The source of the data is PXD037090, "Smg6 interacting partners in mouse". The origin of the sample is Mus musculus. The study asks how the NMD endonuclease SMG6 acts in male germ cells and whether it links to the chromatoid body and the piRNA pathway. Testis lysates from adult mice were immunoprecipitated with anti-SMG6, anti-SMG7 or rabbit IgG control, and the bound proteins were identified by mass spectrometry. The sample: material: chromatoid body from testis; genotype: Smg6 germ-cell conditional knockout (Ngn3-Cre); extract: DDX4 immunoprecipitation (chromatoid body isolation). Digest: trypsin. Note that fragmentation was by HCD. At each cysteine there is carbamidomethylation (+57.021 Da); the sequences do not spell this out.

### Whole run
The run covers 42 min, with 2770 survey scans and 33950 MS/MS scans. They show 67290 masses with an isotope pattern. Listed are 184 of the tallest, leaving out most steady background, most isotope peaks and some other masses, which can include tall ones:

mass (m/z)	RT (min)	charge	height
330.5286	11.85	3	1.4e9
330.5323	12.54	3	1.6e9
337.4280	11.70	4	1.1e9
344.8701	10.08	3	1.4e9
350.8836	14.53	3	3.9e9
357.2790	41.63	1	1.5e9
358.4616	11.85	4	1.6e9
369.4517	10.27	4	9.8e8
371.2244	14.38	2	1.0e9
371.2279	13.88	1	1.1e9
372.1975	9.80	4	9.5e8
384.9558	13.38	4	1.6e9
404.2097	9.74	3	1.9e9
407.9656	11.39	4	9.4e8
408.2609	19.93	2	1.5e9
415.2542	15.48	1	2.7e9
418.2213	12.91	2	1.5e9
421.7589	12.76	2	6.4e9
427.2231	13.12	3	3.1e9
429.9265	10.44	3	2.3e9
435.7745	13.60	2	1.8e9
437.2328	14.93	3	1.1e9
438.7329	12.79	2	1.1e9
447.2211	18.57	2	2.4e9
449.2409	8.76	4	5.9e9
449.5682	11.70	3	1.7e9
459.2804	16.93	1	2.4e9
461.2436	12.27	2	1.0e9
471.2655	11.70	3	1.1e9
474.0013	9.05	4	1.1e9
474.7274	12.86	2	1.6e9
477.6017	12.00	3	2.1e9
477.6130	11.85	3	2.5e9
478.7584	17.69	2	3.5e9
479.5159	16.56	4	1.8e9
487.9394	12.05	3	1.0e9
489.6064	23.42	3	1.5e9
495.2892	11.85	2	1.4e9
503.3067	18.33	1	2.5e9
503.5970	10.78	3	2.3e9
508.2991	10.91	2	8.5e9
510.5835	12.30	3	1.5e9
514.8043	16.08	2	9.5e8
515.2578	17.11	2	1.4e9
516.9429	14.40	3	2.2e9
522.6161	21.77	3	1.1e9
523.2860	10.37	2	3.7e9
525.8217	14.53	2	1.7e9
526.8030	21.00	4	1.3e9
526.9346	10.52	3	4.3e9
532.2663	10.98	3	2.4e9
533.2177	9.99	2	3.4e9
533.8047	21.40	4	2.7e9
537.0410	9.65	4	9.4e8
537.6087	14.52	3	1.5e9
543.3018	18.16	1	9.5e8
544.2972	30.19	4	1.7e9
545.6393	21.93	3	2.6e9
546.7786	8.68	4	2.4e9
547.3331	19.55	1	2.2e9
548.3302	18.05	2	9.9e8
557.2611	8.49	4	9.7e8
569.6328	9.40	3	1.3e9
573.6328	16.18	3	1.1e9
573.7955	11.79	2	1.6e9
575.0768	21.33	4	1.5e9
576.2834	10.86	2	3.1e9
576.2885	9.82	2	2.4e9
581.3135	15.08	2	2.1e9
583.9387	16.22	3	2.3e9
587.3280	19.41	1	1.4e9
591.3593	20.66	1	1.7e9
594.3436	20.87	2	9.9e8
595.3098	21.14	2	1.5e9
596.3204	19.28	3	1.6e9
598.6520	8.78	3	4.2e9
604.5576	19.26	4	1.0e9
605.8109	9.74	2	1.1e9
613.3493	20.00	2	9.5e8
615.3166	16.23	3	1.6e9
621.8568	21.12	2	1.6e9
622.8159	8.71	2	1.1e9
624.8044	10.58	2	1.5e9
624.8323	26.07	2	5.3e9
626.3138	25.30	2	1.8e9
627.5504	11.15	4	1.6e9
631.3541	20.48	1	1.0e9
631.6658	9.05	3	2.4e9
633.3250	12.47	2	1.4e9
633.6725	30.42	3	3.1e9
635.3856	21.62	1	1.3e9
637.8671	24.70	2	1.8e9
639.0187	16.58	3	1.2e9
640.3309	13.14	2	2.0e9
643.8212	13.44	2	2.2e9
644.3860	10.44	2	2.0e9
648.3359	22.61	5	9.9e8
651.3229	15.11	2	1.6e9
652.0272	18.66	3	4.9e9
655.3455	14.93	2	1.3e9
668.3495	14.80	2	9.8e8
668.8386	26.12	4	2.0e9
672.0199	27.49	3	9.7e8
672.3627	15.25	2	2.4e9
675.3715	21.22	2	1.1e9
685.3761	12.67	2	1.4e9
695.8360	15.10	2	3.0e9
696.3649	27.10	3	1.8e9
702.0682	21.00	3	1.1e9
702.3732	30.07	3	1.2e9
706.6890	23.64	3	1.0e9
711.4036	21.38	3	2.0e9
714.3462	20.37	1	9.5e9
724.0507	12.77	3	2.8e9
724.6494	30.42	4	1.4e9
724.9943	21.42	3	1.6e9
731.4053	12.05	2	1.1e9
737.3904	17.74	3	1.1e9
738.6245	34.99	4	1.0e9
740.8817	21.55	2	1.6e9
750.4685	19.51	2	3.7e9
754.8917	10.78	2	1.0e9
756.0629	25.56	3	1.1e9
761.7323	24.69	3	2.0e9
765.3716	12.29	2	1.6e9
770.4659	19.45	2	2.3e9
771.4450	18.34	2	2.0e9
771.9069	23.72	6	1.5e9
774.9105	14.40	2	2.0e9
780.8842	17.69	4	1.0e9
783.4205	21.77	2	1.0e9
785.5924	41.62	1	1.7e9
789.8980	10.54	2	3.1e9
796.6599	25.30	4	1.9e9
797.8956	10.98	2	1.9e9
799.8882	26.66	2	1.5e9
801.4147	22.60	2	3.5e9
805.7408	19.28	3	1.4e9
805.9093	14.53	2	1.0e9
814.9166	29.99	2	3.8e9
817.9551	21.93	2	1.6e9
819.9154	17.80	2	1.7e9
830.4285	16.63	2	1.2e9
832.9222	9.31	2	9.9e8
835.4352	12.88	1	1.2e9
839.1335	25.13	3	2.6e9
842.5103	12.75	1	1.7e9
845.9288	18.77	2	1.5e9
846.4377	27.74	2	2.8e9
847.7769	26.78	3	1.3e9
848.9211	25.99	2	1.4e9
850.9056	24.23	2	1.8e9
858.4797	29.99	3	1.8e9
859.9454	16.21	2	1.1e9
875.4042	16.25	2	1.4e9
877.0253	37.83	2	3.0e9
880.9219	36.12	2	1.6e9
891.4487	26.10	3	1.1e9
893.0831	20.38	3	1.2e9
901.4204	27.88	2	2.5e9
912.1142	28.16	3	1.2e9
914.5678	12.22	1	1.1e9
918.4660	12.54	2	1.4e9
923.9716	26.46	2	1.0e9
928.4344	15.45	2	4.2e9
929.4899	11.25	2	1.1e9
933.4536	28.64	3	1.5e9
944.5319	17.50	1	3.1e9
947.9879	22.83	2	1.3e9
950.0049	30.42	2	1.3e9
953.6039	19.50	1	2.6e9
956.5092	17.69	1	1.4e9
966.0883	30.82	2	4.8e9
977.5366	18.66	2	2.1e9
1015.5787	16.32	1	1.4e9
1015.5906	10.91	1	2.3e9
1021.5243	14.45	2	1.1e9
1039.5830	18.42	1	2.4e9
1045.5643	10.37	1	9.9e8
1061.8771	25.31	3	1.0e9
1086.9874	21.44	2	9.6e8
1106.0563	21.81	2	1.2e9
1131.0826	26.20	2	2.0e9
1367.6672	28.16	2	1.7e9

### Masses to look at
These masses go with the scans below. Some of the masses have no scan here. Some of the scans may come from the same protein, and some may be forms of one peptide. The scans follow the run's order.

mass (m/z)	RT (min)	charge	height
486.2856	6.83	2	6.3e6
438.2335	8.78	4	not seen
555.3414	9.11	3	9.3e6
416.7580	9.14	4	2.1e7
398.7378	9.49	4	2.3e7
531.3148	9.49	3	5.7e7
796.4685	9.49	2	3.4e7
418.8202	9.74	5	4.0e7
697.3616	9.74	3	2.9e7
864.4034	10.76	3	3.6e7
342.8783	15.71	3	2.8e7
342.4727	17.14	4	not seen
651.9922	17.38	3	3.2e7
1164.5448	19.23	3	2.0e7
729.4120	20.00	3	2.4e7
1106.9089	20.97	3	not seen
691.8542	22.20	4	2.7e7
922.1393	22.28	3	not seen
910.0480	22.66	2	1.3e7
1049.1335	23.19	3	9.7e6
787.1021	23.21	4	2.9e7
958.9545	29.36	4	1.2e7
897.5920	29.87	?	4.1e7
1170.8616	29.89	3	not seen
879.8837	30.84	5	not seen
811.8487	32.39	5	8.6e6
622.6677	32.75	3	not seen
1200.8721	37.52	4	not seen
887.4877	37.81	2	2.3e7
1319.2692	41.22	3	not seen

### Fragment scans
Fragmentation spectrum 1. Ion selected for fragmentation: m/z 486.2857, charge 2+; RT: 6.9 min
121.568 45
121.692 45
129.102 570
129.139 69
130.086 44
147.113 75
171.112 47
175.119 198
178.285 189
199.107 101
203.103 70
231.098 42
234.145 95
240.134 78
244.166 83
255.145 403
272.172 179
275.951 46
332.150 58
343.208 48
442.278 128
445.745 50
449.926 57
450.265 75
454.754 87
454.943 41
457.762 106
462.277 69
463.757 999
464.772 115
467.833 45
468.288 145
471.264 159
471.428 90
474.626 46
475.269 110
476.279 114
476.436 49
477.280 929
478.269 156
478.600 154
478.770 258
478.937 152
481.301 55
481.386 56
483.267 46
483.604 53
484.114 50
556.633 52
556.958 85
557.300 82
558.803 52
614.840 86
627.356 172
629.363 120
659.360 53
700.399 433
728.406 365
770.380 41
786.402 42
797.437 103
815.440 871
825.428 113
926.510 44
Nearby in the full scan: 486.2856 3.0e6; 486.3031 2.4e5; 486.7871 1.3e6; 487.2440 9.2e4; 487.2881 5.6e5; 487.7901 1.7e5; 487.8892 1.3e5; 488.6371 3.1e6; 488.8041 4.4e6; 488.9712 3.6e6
Peptide: unknown

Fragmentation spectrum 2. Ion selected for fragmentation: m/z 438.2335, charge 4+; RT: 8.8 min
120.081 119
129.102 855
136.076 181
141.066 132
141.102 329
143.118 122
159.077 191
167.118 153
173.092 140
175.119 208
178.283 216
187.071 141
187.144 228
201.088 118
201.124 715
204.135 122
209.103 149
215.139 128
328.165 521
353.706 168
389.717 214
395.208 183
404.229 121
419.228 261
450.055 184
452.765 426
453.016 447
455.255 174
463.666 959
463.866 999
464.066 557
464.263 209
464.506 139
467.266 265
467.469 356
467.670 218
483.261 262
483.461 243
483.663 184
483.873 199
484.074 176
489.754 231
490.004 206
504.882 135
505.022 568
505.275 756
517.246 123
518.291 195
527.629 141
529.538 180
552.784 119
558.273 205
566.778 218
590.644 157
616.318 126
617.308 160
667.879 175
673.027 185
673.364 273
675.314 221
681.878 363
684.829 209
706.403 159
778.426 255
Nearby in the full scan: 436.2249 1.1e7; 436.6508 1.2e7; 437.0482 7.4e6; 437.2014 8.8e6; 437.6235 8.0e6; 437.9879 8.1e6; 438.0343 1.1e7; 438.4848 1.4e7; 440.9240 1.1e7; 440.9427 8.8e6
Peptide: ISKDSDCRAVVVSGAGK via the M+1 peak
Conf.: uncertain
Could also be: -
Source protein: Delta(3,5)-Delta(2,4)-dienoyl-CoA isomerase, mitochondrial (Ech1, O35459), if the peptide is right
What each peak is: {"y1-H2O": 129.10, "b2": 201.12, "y5": 419.23, "b10++": 566.78, "b10-NH3++": 558.27, "y6": 518.29, "b11++": 616.32, "b9++": 517.25, "y2": 204.14}

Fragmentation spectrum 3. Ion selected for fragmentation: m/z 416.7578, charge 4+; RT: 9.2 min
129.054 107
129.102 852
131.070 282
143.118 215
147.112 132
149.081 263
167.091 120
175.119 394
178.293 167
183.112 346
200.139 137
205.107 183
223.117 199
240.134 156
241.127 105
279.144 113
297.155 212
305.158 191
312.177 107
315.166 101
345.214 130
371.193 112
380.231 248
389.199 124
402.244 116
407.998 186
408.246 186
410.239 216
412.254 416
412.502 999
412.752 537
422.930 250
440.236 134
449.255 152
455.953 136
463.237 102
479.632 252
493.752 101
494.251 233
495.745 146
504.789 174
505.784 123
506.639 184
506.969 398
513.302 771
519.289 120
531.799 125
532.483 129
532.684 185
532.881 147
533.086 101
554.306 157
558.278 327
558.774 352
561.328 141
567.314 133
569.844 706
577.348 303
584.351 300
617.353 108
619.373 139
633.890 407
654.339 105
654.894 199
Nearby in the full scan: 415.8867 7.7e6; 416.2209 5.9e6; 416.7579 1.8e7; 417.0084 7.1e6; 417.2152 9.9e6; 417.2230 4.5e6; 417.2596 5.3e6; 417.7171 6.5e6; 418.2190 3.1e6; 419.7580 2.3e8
Peptide: KQVAVLKRPNQLNR
Conf.: secure
Could also be: -
Source protein: UAP56-interacting factor (Fyttd1, Q91Z49)
What each peak is: {"precursor-NH3++++": 412.50, "y8++": 513.30, "y9++": 569.84, "precursor-NH3++++ 13C": 412.75, "precursor-H2O++++": 412.25, "y1": 175.12, "y9+++": 380.23, "b4-NH3": 410.24, "y11++": 654.89, "y8-NH3++": 504.79, "b2-NH3": 240.13, "y7++": 449.26, "y9-NH3++": 561.33, "y10++": 619.37, "y3": 402.24}

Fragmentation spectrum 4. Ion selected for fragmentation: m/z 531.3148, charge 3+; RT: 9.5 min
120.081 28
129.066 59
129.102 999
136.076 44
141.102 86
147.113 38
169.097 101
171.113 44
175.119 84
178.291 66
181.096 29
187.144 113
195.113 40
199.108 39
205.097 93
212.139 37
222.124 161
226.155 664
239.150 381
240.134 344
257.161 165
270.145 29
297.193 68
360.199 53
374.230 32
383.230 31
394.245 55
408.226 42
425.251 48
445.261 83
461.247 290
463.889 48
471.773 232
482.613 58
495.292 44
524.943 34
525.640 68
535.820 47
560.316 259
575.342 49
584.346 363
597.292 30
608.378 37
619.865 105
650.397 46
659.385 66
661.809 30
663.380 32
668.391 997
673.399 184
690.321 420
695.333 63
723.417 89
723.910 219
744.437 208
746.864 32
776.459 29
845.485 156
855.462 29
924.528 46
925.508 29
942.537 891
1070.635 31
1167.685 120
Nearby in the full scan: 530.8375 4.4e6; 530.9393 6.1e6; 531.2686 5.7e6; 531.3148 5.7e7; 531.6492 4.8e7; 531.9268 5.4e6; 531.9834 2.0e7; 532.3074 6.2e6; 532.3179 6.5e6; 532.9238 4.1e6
Peptide: KQPAPKPTALVTQGR
Conf.: secure
Could also be: -
Source protein: Mediator of DNA damage checkpoint protein 1 (Mdc1, Q5PSV9)
What each peak is: {"y13++": 668.39, "y9": 942.54, "internal-PK": 226.16, "b2-H2O": 239.15, "y11++": 584.35, "b2-NH3": 240.13, "y4": 461.25, "y5": 560.32, "y9++": 471.77, "y14-NH3++": 723.91, "y7": 744.44, "y6": 673.40, "b2": 257.16, "y4-H2O++": 222.12, "y8": 845.49, "y11": 1167.69, "y12++": 619.87, "b3-NH3++": 169.10, "y14-H2O++": 723.42, "y1": 175.12, "precursor-NH3+++": 525.64, "internal-APK": 297.19, "y13-H2O++": 659.39, "internal-PAPK": 394.25, "y3": 360.20, "y11-H2O++": 575.34, "b4": 425.25, "y10++": 535.82, "b6": 650.40, "y9-H2O": 924.53, "internal-PT-CO": 171.11, "internal-PKPTA": 495.29, "b4-NH3": 408.23, "internal-PT": 199.11, "internal-PKPTAL": 608.38, "b7++": 374.23, "internal-PTAL": 383.23, "y10": 1070.64, "internal-PTA": 270.15, "internal-PT-H2O": 181.10, "y9-NH3": 925.51, "b2-H2O++": 120.08}

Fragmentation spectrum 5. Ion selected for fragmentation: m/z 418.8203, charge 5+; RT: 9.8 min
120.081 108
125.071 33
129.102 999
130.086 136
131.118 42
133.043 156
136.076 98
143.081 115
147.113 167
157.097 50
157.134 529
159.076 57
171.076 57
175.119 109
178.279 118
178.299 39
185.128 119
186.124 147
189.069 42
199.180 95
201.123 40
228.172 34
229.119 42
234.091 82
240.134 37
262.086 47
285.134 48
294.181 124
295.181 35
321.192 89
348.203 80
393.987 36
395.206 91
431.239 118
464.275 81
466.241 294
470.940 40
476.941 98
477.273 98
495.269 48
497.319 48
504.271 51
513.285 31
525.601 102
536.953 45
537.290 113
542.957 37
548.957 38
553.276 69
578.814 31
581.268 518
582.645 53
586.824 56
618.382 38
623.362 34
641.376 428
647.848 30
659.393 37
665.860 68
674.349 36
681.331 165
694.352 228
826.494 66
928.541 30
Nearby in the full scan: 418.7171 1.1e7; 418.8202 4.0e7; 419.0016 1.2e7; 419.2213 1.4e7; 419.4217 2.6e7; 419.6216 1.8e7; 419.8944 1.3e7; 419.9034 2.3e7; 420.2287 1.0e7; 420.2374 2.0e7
Peptide: ALCTGEKGTGSTTGKPLHFK
Conf.: secure
Could also be: -
Source protein: Peptidyl-prolyl cis-trans isomerase D (Ppid, Q9CR16)
What each peak is: {"y1-H2O": 129.10, "a2": 157.13, "y5": 641.38, "y1": 147.11, "immonium C(cam)": 133.04, "y1-NH3": 130.09, "y2": 294.18, "b2": 185.13, "y3": 431.24, "immonium F": 120.08, "y5++": 321.19, "y8++": 464.28, "internal-PLH": 348.20, "y13++": 665.86, "y7": 826.49, "y11++": 586.82, "y17+++": 582.65, "internal-PLHF": 495.27, "y16+++": 548.96}

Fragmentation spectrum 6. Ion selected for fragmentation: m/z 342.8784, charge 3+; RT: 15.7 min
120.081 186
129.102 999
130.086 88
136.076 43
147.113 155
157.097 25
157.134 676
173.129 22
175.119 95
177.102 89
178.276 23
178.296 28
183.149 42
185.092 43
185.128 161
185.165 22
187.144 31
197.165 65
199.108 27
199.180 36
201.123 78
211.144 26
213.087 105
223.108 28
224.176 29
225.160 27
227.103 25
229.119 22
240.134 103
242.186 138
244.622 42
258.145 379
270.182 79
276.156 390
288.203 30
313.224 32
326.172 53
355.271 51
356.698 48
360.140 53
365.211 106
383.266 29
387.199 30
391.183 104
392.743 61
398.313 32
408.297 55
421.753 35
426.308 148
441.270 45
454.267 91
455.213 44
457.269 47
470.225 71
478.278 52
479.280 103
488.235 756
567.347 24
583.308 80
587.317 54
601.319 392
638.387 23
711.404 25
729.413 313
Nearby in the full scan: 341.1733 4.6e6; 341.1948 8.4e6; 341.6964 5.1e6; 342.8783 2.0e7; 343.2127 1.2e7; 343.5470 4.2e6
Peptide: LAIKLPDEK
Conf.: secure
Could also be: -
Source protein: ATP-dependent 6-phosphofructokinase, platelet type (Pfkp, Q9WUA3)
What each peak is: {"y1-H2O": 129.10, "y4": 488.24, "a2": 157.13, "y5": 601.32, "y2": 276.16, "y2-H2O": 258.15, "y6": 729.41, "b2": 185.13, "y1": 147.11, "b4": 426.31, "internal-IK": 242.19, "y6++": 365.21, "internal-PD": 213.09, "y3": 391.18, "internal-KLPD": 454.27, "y1-NH3": 130.09, "y5-H2O": 583.31, "y4-H2O": 470.23, "b4-H2O": 408.30, "internal-LPD": 326.17, "internal-IKL": 355.27, "y6-NH3++": 356.70, "y8++": 457.27, "internal-LPDE": 455.21, "internal-PD-CO": 185.09, "internal-LP-CO": 183.15, "y4++": 244.62, "y7++": 421.75, "internal-AIK": 313.22, "a4": 398.31, "internal-LP": 211.14, "y6-H2O": 711.40}

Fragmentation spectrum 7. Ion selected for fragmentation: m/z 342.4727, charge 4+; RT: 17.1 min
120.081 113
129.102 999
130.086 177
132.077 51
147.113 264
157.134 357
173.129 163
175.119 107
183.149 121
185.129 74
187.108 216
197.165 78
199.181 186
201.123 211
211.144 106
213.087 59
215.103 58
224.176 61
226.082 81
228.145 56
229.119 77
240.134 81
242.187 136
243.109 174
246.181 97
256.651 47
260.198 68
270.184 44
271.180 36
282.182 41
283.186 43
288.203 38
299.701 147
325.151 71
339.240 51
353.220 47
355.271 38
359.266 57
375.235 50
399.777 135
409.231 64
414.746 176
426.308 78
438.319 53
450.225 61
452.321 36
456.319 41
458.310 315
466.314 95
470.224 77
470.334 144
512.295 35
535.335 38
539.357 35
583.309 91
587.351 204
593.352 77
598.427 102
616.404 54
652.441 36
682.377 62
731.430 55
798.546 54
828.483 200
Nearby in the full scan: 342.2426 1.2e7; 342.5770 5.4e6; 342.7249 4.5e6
Against scan 6, the neutral mass is about 340.25 Da heavier. Recurring here: scan 6's b2, b4 and y1. Shifted by that mass, divided by the ion's charge: scan 6's y2 to 616.40 (y5 here), y3 to 731.43 (y6 here), y4 to 828.48 (y7 here), y4++ to 414.75 (y7++ here), y6++ to 535.34 (y9++ here).
Peptide: LAIKLPDEKIVK
Conf.: secure
Could also be: -
Source protein: ATP-dependent 6-phosphofructokinase, platelet type (Pfkp, Q9WUA3)
What each peak is: {"y1-H2O": 129.10, "a2": 157.13, "y1": 147.11, "y7": 828.48, "y1-NH3": 130.09, "y7++": 414.75, "y5-H2O++": 299.70, "y4-NH3": 470.33, "y2": 246.18, "internal-PDEKI": 583.31, "b4": 426.31, "internal-PDEK": 470.22, "b2": 185.13, "internal-PDEKIV": 682.38, "y3": 359.27, "y6": 731.43, "y5": 616.40, "y9++": 535.34, "internal-IKL": 355.27}
Likely interfering peptide: KLPIQEFHLSR, 4+, precursor 342.70. Ions: y1 175.12, b2 242.19, b3 339.24, y3 375.24, b4 452.32, y4 512.30

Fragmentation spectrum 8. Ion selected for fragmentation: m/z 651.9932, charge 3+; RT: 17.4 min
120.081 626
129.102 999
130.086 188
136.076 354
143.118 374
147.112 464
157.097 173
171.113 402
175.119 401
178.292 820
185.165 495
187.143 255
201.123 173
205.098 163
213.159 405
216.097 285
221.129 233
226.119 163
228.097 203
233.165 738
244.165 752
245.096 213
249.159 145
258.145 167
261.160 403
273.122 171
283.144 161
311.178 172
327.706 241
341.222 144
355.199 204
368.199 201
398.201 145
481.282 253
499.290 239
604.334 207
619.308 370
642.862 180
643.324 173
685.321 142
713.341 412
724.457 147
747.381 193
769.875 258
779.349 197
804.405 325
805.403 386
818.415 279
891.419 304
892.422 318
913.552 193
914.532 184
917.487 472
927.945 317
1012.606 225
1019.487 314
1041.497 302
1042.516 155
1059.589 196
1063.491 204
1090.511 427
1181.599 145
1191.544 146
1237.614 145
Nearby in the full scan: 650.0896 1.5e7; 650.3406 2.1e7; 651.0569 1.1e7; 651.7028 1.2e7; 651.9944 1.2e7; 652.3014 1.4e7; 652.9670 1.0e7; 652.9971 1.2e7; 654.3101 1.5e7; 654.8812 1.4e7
Peptide: VASSALGMGPQHAMQIAER
Conf.: secure
Could also be: -
Source protein: DNA topoisomerase 3-beta-1 (Top3b, Q9Z321)
What each peak is: {"y13++": 713.34, "b2": 171.11, "y1": 175.12, "y15++": 805.40, "a2": 143.12, "y11++": 619.31, "y17++": 892.42, "y18++": 927.95, "y7": 818.42, "y14++": 769.88, "y6": 747.38, "b3": 258.15, "b5-H2O": 398.20, "y11": 1237.61}

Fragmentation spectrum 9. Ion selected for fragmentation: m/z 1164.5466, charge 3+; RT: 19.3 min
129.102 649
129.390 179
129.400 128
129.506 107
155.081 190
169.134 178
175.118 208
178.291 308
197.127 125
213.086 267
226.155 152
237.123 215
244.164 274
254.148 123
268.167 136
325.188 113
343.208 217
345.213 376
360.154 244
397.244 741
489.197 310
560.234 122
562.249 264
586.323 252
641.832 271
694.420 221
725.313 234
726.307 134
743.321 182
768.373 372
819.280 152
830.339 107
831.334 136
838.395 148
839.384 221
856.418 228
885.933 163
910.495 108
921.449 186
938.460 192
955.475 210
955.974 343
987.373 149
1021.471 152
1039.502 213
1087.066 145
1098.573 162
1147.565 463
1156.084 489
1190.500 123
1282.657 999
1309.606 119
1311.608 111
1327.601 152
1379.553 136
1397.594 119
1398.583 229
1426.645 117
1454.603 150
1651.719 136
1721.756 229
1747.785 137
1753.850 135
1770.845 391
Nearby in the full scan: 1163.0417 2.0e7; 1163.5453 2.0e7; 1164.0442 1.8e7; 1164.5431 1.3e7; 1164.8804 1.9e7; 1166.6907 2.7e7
Peptide: TYKPSTEDCESVGPVAPDFEPSTSTDHLVTPK
Conf.: probable
Could also be: -
Source protein: Mediator of DNA damage checkpoint protein 1 (Mdc1, Q5PSV9)
What each peak is: {"y12": 1282.66, "y1-H2O": 129.10, "y16": 1770.85, "y3": 345.21, "internal-PDFE": 489.20, "y2": 244.16, "y12++": 641.83, "internal-PDF": 360.15, "b16": 1721.76, "y6": 694.42, "a2": 237.12, "y20-NH3++": 1039.50, "y17++": 921.45, "y16++": 885.93, "y10": 1098.57, "y2-H2O": 226.16, "b13": 1454.60, "internal-VGP": 254.15, "b12": 1397.59, "internal-GPVA": 325.19, "y8": 910.50}

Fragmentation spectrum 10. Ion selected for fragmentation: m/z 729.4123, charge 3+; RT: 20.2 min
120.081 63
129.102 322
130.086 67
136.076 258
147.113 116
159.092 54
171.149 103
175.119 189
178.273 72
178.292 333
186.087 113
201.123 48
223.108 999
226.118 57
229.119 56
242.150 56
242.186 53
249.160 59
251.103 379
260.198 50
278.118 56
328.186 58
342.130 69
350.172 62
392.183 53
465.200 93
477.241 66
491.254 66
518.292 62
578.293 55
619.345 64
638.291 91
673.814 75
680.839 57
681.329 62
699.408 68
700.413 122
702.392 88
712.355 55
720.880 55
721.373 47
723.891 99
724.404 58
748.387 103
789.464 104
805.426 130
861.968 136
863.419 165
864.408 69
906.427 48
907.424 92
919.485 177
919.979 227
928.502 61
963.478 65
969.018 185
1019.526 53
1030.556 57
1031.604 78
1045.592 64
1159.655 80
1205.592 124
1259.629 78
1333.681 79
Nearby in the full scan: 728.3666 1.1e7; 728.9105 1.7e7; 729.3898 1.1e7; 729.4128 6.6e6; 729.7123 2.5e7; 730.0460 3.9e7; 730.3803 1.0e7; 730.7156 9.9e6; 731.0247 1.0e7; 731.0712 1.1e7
Peptide: none found
Seems to contain ions of: SYVDLYLKDKVDETGNSLK, 3+, precursor 729.71. Ions: y1 147.11, b2 251.10, y2 260.20, b3 350.17, b4 465.20, y5 518.29, y6 619.35, y7 748.39

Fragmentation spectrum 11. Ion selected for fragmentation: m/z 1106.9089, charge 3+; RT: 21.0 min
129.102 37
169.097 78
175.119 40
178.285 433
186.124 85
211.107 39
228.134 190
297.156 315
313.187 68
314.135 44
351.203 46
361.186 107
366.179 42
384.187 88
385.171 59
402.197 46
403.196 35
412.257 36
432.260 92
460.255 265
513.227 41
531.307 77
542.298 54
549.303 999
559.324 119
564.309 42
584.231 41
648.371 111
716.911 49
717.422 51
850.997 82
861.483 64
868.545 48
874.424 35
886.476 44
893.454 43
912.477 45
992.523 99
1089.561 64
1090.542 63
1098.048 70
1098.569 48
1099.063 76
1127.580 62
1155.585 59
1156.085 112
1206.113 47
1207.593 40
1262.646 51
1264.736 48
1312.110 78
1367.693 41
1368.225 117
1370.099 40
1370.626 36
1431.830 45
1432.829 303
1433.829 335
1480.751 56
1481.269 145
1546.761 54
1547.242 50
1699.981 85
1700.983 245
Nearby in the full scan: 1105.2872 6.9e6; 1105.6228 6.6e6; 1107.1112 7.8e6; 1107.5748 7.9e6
Peptide: VQMPEPLLTGPEIQSPTSTEQSVTPDRKPR
Conf.: uncertain
Could also be: -
Source protein: Mediator of DNA damage checkpoint protein 1 (Mdc1, Q5PSV9), if the peptide is right
What each peak is: {"b2": 228.13, "y21++ 13C": 1156.09, "y21++": 1155.59, "y27++": 1480.75, "y23++": 1262.65, "y22++": 1206.11, "y16++": 893.45, "y1": 175.12, "b2-NH3": 211.11}

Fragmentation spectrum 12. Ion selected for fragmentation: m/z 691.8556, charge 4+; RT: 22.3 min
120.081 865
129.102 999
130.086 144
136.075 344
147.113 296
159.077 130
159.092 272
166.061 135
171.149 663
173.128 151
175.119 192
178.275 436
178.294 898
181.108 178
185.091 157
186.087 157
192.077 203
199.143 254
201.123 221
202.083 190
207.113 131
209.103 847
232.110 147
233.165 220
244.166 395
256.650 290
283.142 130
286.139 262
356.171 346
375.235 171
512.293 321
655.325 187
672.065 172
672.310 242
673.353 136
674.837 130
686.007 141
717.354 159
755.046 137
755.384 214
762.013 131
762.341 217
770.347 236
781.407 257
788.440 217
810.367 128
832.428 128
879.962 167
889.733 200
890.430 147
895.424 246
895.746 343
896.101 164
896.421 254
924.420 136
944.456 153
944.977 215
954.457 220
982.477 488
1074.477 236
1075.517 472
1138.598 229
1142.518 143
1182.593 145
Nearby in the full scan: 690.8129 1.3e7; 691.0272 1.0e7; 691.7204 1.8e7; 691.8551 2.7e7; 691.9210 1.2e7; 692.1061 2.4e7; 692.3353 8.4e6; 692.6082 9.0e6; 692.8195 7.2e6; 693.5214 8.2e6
Peptide: VVTTTLWGEDADKFDGSRQPVMAIK
Conf.: probable
Could also be: -
Source protein: Replication protein A 70 kDa DNA-binding subunit (Rpa1, Q8VEE4)
What each peak is: {"y1-H2O": 129.10, "immonium F": 120.08, "a2": 171.15, "y18++": 982.48, "y19++": 1075.52, "internal-PVMAI": 512.29, "y1": 147.11, "immonium W": 159.09, "b2": 199.14, "y17-H2O++": 944.98, "y20+++ 13C": 755.38, "y18+++": 655.33, "y19+++": 717.35, "y21++": 1182.59, "y1-NH3": 130.09, "y20+++": 755.05}

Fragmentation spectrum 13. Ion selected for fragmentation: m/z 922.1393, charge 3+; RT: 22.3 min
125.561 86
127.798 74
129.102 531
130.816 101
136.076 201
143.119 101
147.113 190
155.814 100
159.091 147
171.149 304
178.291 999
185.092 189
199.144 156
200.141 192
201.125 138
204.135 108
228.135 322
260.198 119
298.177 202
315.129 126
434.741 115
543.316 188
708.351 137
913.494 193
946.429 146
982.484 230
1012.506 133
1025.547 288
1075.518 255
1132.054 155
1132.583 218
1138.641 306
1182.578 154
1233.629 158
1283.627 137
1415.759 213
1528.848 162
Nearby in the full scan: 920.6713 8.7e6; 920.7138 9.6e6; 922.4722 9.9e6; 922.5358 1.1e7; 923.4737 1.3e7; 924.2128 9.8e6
Same neutral mass as scan 12, in a different charge state and at about the same time. The peaks in common include scan 12's b2, y1, y18++, y19++ and y21++.
Peptide: VVTTTLWGEDADKFDGSRQPVMAIK
Conf.: probable
Could also be: -
Source protein: Replication protein A 70 kDa DNA-binding subunit (Rpa1, Q8VEE4)
What each peak is: {"y1-H2O": 129.10, "a2": 171.15, "y19++": 1075.52, "y18++": 982.48, "y1": 147.11, "b2": 199.14, "y20++": 1132.05, "y21++": 1182.58, "immonium W": 159.09, "y23++": 1283.63, "y2": 260.20}

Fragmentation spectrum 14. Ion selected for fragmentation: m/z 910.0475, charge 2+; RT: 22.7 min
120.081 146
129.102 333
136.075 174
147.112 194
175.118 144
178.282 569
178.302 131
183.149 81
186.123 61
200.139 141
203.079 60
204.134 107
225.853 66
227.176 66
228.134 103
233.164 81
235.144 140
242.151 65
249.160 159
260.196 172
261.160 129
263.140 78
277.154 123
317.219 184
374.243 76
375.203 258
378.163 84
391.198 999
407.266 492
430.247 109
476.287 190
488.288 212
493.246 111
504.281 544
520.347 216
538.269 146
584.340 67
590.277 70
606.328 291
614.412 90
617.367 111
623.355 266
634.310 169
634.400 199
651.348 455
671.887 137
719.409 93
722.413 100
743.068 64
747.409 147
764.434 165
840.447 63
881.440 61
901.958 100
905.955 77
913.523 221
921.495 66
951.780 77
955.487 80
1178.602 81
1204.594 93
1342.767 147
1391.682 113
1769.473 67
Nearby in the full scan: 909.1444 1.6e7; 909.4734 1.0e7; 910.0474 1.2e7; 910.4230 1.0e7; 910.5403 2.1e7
Peptide: VYGAILVAVERLLKM[+15.9949]K
Conf.: uncertain
Could also be: -
Source protein: TAF6-like RNA polymerase II p300/CBP-associated factor-associated factor 65 kDa subunit 6L (Taf6l, Q8R2K4), if the peptide is right
What each peak is: {"b4": 391.20, "b5": 504.28, "y1-H2O": 129.10, "y1": 147.11, "a5": 476.29, "immonium Y": 136.08, "a2": 235.14, "b6": 617.37, "b2": 263.14, "internal-GAI": 242.15}

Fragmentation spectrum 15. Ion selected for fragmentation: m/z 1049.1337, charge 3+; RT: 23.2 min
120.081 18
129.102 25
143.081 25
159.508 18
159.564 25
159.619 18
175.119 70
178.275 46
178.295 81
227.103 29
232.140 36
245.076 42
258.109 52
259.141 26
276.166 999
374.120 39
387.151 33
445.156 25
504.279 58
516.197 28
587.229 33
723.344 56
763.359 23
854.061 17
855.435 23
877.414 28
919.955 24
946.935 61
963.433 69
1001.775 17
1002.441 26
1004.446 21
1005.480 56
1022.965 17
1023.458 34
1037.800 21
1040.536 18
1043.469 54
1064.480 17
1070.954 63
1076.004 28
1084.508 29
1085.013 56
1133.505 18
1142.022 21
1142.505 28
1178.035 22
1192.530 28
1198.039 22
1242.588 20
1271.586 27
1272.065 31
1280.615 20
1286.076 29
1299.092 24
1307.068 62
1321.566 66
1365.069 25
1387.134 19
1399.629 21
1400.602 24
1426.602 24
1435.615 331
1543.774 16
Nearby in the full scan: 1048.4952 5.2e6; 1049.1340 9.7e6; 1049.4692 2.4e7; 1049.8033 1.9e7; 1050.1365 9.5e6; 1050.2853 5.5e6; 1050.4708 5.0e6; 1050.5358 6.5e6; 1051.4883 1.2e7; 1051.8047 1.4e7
Peptide: AADEEAFEDNSEEYIRRDLEGSDIDTR
Conf.: probable
Could also be: -
Source protein: Exportin-2 (Cse1l, Q9ERK4)
What each peak is: {"y2": 276.17, "b25++": 1435.62, "y1": 175.12, "y24+++": 963.43, "b23++": 1321.57, "b18++": 1070.95, "y4": 504.28, "y9": 1005.48, "y18++ 13C": 1085.01, "precursor-NH3+++": 1043.47, "b3": 258.11, "internal-DE": 245.08, "internal-DEE": 374.12, "b4": 387.15, "b6": 587.23, "y18++": 1084.51, "y18-NH3++": 1076.00, "b5": 516.20, "y21-NH3++": 1271.59, "y2-NH3": 259.14, "b2": 143.08, "internal-ADEE": 445.16, "b25-H2O++": 1426.60, "y7": 763.36, "y20-NH3++": 1198.04, "b17-H2O++": 1004.45, "y19++": 1142.02, "immonium F": 120.08, "y19-NH3++": 1133.51, "y25+++": 1001.78}

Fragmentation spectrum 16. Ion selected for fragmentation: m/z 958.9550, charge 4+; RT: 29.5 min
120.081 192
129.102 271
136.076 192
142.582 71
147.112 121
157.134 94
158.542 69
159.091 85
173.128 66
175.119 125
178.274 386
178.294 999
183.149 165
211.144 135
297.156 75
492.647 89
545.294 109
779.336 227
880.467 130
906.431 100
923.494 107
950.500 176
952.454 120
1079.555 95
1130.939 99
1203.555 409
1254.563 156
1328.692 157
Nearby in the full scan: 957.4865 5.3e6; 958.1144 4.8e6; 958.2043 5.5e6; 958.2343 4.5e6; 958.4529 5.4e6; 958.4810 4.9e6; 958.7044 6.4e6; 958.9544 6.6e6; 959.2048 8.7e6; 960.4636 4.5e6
Peptide: unassigned

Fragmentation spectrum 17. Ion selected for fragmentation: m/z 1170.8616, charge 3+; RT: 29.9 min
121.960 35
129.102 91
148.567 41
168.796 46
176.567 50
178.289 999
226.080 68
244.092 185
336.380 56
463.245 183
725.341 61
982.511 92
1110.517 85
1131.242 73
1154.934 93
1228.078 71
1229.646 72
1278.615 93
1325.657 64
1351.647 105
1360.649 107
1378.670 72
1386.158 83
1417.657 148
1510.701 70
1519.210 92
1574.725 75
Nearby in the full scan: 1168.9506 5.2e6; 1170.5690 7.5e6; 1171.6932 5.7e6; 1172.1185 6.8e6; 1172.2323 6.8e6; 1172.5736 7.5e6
Peptide: NESCSVNYTTDFIYQLYSEEGKGVFDCRK via the M+1 peak
Conf.: uncertain
Could also be: NESCSVN[+0.9840]YTTDFIYQLYSEEGKGVFDCRK (outside chance)
The extra dalton could be deamidation or an isotope peak.
Source protein: ATP-dependent 6-phosphofructokinase, platelet type (Pfkp, Q9WUA3), if the peptide is right
What each peak is, taking the likeliest candidate: {"b2": 244.09, "y3": 463.25, "y21++": 1278.62, "y1-H2O": 129.10, "y13": 1574.73, "y20++": 1228.08, "b2-H2O": 226.08, "y5": 725.34}

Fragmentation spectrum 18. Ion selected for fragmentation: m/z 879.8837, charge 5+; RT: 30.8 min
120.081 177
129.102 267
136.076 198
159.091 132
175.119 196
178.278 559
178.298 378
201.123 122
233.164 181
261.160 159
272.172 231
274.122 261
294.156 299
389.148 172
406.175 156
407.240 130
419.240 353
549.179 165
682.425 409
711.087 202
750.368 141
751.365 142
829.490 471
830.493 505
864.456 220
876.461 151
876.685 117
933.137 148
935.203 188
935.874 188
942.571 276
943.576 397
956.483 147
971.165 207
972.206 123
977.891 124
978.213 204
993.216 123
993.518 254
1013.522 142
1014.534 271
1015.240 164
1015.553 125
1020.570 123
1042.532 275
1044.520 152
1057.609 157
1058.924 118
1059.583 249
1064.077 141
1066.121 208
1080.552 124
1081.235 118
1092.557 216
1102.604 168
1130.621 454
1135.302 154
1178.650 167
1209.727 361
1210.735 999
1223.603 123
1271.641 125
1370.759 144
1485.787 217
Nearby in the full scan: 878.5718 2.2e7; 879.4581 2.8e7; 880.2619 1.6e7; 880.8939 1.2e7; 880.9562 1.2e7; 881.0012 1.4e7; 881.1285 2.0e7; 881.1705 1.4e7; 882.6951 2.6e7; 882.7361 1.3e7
Peptide: VGHLSEGAIEVMIQQENTSIKPILQVINIRPISTGNRSPR
Conf.: probable
Could also be: -
Source protein: Replication protein A 70 kDa DNA-binding subunit (Rpa1, Q8VEE4)
What each peak is: {"b3": 294.16, "a2": 129.10, "b10": 993.52, "y2": 272.17, "b9": 864.46, "b11": 1092.56, "y19++": 1066.12, "y19+++": 711.09, "y1": 175.12, "y25+++": 935.20, "y19-NH3++": 1057.61, "b8": 751.37, "b4": 407.24, "y26+++": 977.89, "y27+++": 1020.57, "b12": 1223.60}
Likely interfering peptide: LCDCPGLIFPSLLPR, 2+, precursor 879.46. Ions: b2 274.12, b3 389.15, b4 549.18, y6 682.43, y7 829.49, y8 942.57, y11 1209.73

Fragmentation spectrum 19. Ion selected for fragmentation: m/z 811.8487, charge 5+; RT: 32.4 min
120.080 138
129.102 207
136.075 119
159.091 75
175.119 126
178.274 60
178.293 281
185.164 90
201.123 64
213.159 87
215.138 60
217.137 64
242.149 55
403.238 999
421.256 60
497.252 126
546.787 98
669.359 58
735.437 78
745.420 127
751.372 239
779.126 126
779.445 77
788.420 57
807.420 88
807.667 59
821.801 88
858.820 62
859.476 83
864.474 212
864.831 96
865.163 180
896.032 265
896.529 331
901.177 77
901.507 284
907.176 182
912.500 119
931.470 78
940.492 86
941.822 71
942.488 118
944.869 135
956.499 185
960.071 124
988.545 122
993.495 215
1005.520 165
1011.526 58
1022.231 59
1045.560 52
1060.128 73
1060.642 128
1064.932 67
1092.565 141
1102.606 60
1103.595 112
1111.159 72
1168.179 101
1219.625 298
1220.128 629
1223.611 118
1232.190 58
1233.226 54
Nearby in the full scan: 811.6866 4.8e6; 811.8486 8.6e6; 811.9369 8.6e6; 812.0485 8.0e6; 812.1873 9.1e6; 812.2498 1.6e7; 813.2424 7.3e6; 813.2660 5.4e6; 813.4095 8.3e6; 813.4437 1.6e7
Relative to scan 18, the neutral mass is about 340.17 Da lighter. The peaks in common include scan 18's b8, b11, b12 and y1. Moved by the same mass, divided by the ion's charge: that scan's y19++ to 896.03 (y16++ here), y25+++ to 821.80 (y22+++ here), y27+++ to 907.18 (y24+++ here).
Peptide: VGHLSEGAIEVMIQQENTSIKPILQVINIRPISTGNR
Conf.: probable
Could also be: -
Source protein: Replication protein A 70 kDa DNA-binding subunit (Rpa1, Q8VEE4)
What each peak is: {"y16++ 13C": 896.53, "y16++": 896.03, "b8": 751.37, "b10": 993.50, "a2": 129.10, "y24+++": 907.18, "b11": 1092.57, "y25+++": 944.87, "y1": 175.12, "b10++": 497.25, "y17++": 960.07, "y26+++": 988.55, "b12": 1223.61, "b11++": 546.79, "y22+++": 821.80, "y19++": 1060.13, "y22++": 1232.19, "internal-GAI": 242.15}

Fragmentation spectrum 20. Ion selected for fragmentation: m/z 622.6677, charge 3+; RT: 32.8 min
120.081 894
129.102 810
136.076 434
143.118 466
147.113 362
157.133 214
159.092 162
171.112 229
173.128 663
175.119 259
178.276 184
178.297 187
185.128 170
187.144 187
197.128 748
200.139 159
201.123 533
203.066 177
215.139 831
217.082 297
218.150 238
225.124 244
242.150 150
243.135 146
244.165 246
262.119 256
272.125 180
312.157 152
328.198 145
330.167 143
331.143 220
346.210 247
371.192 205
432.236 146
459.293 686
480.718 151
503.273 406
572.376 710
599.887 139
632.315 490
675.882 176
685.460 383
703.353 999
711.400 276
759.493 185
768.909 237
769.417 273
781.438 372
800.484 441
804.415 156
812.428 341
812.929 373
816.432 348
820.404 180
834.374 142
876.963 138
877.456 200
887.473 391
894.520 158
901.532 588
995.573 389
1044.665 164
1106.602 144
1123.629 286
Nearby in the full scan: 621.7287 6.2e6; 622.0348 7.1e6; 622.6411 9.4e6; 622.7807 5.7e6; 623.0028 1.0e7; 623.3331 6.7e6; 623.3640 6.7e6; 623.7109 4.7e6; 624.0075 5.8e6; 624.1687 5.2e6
Peptide: ELSDANLQTLTEYLKK
Conf.: secure
Could also be: -
Source protein: Exportin-2 (Cse1l, Q9ERK4)
What each peak is: {"a2": 215.14, "y1-H2O": 129.10, "immonium Y": 136.08, "y8": 995.57, "y14++ 13C": 812.93, "y6": 781.44, "y1": 147.11, "y14++": 812.43, "y9": 1123.63, "y12++": 711.40, "y13++ 13C": 769.42, "b2-H2O": 225.12, "y13++": 768.91, "y11++": 675.88, "y7": 894.52, "b3-H2O": 312.16, "b2": 243.14, "y9-NH3": 1106.60, "b3": 330.17}
Likely interfering peptide: FNSESLSSLTDILIQAK, 3+, precursor 622.67. Ions: y2 218.15, b2 262.12, y4 459.29, y5 572.38, y6 685.46, y7 800.48, y8 901.53

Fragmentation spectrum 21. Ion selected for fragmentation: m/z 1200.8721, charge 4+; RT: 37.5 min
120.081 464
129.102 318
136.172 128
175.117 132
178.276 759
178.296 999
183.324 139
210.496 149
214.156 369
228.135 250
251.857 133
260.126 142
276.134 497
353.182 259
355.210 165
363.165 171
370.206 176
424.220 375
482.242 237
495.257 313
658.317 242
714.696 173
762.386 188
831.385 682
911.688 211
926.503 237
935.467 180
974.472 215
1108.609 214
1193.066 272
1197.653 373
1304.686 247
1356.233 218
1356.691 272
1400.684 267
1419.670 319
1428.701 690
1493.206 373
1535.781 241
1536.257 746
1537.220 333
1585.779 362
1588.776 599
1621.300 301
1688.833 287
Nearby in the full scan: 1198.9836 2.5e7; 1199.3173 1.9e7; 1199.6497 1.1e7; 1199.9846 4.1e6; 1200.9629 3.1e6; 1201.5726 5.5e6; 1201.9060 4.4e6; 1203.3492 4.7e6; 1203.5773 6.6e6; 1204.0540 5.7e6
Peptide: no confident match

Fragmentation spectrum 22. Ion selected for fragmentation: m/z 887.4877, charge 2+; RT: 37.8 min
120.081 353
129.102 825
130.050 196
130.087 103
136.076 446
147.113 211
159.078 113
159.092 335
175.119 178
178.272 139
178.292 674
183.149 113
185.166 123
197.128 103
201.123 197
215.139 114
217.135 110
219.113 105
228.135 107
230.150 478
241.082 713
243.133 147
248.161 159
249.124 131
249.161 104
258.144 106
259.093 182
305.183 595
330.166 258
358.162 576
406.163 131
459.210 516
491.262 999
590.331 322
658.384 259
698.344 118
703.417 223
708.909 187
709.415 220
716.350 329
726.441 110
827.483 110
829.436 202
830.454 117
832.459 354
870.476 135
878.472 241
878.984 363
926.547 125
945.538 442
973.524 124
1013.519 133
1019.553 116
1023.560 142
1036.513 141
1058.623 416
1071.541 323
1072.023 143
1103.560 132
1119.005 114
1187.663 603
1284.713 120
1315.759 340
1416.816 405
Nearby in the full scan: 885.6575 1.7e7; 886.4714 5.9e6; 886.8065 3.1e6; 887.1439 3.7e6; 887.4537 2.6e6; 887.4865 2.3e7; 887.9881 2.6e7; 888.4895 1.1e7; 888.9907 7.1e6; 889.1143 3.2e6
Peptide: [+42.0106]-SEVTKELLELVWGTK
Conf.: secure
Could also be: -
Source protein: Ubiquitin carboxyl-terminal hydrolase MINDY-3 (Mindy3, Q9CV28)
What each peak is: {"y4": 491.26, "y1-H2O": 129.10, "b2-H2O": 241.08, "y10": 1187.66, "y3": 305.18, "b3": 358.16, "b4": 459.21, "y2-H2O": 230.15, "y8": 945.54, "y9": 1058.62, "y12": 1416.82, "precursor-NH3++": 878.98, "y7": 832.46, "y11": 1315.76, "immonium W": 159.09, "b6": 716.35, "y5": 590.33, "y11++": 658.38, "a3": 330.17, "precursor-H2O++": 878.47, "y6": 703.42, "y12++ 13C": 709.42, "y1": 147.11, "b7": 829.44, "internal-VT": 201.12, "b1": 130.05, "y12++": 708.91, "b2": 259.09, "y2": 248.16, "internal-EL": 243.13, "b6-H2O": 698.34, "internal-EL-CO": 215.14, "internal-GT": 159.08, "internal-KE": 258.14, "y1-NH3": 130.09}

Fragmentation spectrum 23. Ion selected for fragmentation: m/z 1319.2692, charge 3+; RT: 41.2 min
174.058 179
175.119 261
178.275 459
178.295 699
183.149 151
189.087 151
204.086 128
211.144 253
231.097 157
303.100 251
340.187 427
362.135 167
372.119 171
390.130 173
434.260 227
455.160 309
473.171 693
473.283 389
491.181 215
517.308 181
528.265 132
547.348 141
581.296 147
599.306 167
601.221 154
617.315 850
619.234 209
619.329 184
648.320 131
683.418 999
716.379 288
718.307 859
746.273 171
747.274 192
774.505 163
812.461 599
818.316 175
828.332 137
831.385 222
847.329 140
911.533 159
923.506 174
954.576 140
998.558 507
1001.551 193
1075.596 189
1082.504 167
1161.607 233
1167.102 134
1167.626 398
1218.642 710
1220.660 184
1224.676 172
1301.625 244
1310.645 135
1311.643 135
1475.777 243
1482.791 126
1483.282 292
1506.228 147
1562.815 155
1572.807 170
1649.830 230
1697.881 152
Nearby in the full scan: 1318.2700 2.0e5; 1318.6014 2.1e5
Peptide: [+42.0106]-MESTQVIDWDAEEEEETELSSGSLGYSVEPIGQLR
Conf.: secure
Could also be: -
Source protein: Mediator of DNA damage checkpoint protein 1 (Mdc1, Q5PSV9)
What each peak is: {"y6": 683.42, "b6": 718.31, "y11": 1218.64, "b4-H2O": 473.17, "y7": 812.46, "y9": 998.56, "internal-EPI": 340.19, "y4": 473.28, "y1": 175.12, "internal-PI": 211.14, "b2": 303.10, "y14": 1475.78, "y10": 1161.61, "y16": 1649.83, "b7": 831.39, "b4": 491.18, "b5": 619.23, "b1": 174.06, "b3": 390.13, "b3-H2O": 372.12, "a3": 362.14, "y8": 911.53, "internal-ET": 231.10, "y15": 1562.82, "b5-H2O": 601.22, "internal-ST": 189.09, "internal-PI-CO": 183.15}

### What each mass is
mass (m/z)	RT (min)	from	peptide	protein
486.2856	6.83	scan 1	unlabelled	-
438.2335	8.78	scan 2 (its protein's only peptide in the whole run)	ISKDSDCRAVVVSGAGK via the M+1 peak (only a guess)	Ech1, if the peptide is right (rests on one peptide)
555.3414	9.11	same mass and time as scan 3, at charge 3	KQVAVLKRPNQLNR	Fyttd1
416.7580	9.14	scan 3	KQVAVLKRPNQLNR	Fyttd1
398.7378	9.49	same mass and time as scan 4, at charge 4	KQPAPKPTALVTQGR	Mdc1
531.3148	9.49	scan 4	KQPAPKPTALVTQGR	Mdc1
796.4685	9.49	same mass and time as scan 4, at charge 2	KQPAPKPTALVTQGR	Mdc1
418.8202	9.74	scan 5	ALCTGEKGTGSTTGKPLHFK	Ppid
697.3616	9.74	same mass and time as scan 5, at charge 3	ALCTGEKGTGSTTGKPLHFK	Ppid
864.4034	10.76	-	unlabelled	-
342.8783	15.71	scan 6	LAIKLPDEK	Pfkp
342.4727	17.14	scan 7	LAIKLPDEKIVK	Pfkp
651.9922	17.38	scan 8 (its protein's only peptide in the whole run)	VASSALGMGPQHAMQIAER	Top3b (rests on one peptide)
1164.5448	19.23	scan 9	TYKPSTEDCESVGPVAPDFEPSTSTDHLVTPK	Mdc1
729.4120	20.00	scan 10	unlabelled	-
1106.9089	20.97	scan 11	VQMPEPLLTGPEIQSPTSTEQSVTPDRKPR (uncertain)	Mdc1, if the peptide is right
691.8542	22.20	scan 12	VVTTTLWGEDADKFDGSRQPVMAIK	Rpa1
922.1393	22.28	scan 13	VVTTTLWGEDADKFDGSRQPVMAIK	Rpa1
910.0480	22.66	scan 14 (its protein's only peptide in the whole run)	VYGAILVAVERLLKM[+15.9949]K (uncertain)	Taf6l, if the peptide is right (rests on one peptide)
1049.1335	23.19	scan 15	AADEEAFEDNSEEYIRRDLEGSDIDTR	Cse1l
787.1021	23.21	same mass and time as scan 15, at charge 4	AADEEAFEDNSEEYIRRDLEGSDIDTR	Cse1l
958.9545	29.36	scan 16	unlabelled	-
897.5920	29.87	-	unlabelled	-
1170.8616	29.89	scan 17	NESCSVNYTTDFIYQLYSEEGKGVFDCRK via the M+1 peak (only a guess)	Pfkp, if the peptide is right
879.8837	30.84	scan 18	VGHLSEGAIEVMIQQENTSIKPILQVINIRPISTGNRSPR	Rpa1
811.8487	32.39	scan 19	VGHLSEGAIEVMIQQENTSIKPILQVINIRPISTGNR	Rpa1
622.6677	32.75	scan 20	ELSDANLQTLTEYLKK	Cse1l
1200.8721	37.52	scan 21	unlabelled	-
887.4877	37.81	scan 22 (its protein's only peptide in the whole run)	[+42.0106]-SEVTKELLELVWGTK	Mindy3 (rests on one peptide)
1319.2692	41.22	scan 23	[+42.0106]-MESTQVIDWDAEEEEETELSSGSLGYSVEPIGQLR	Mdc1

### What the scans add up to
- Scans 4, 9 and 23: 3 peptides of Mediator of DNA damage checkpoint protein 1 (Mdc1, Q5PSV9). These scans cover residues 1-35 and 1308-1354 of its 1707 residues. Scan 11 may belong here too.
- Scans 6 and 7: 2 peptides of ATP-dependent 6-phosphofructokinase, platelet type (Pfkp, Q9WUA3). These scans cover residues 396-407 of its 784 residues. Scan 17 may belong here too.
- Scans 12, 13, 18 and 19: 3 peptides of Replication protein A 70 kDa DNA-binding subunit (Rpa1, Q8VEE4). These scans cover residues 2-41 and 364-388 of its 623 residues.
- Scans 15 and 20: 2 peptides of Exportin-2 (Cse1l, Q9ERK4). These scans cover residues 2-17 and 356-382 of its 971 residues.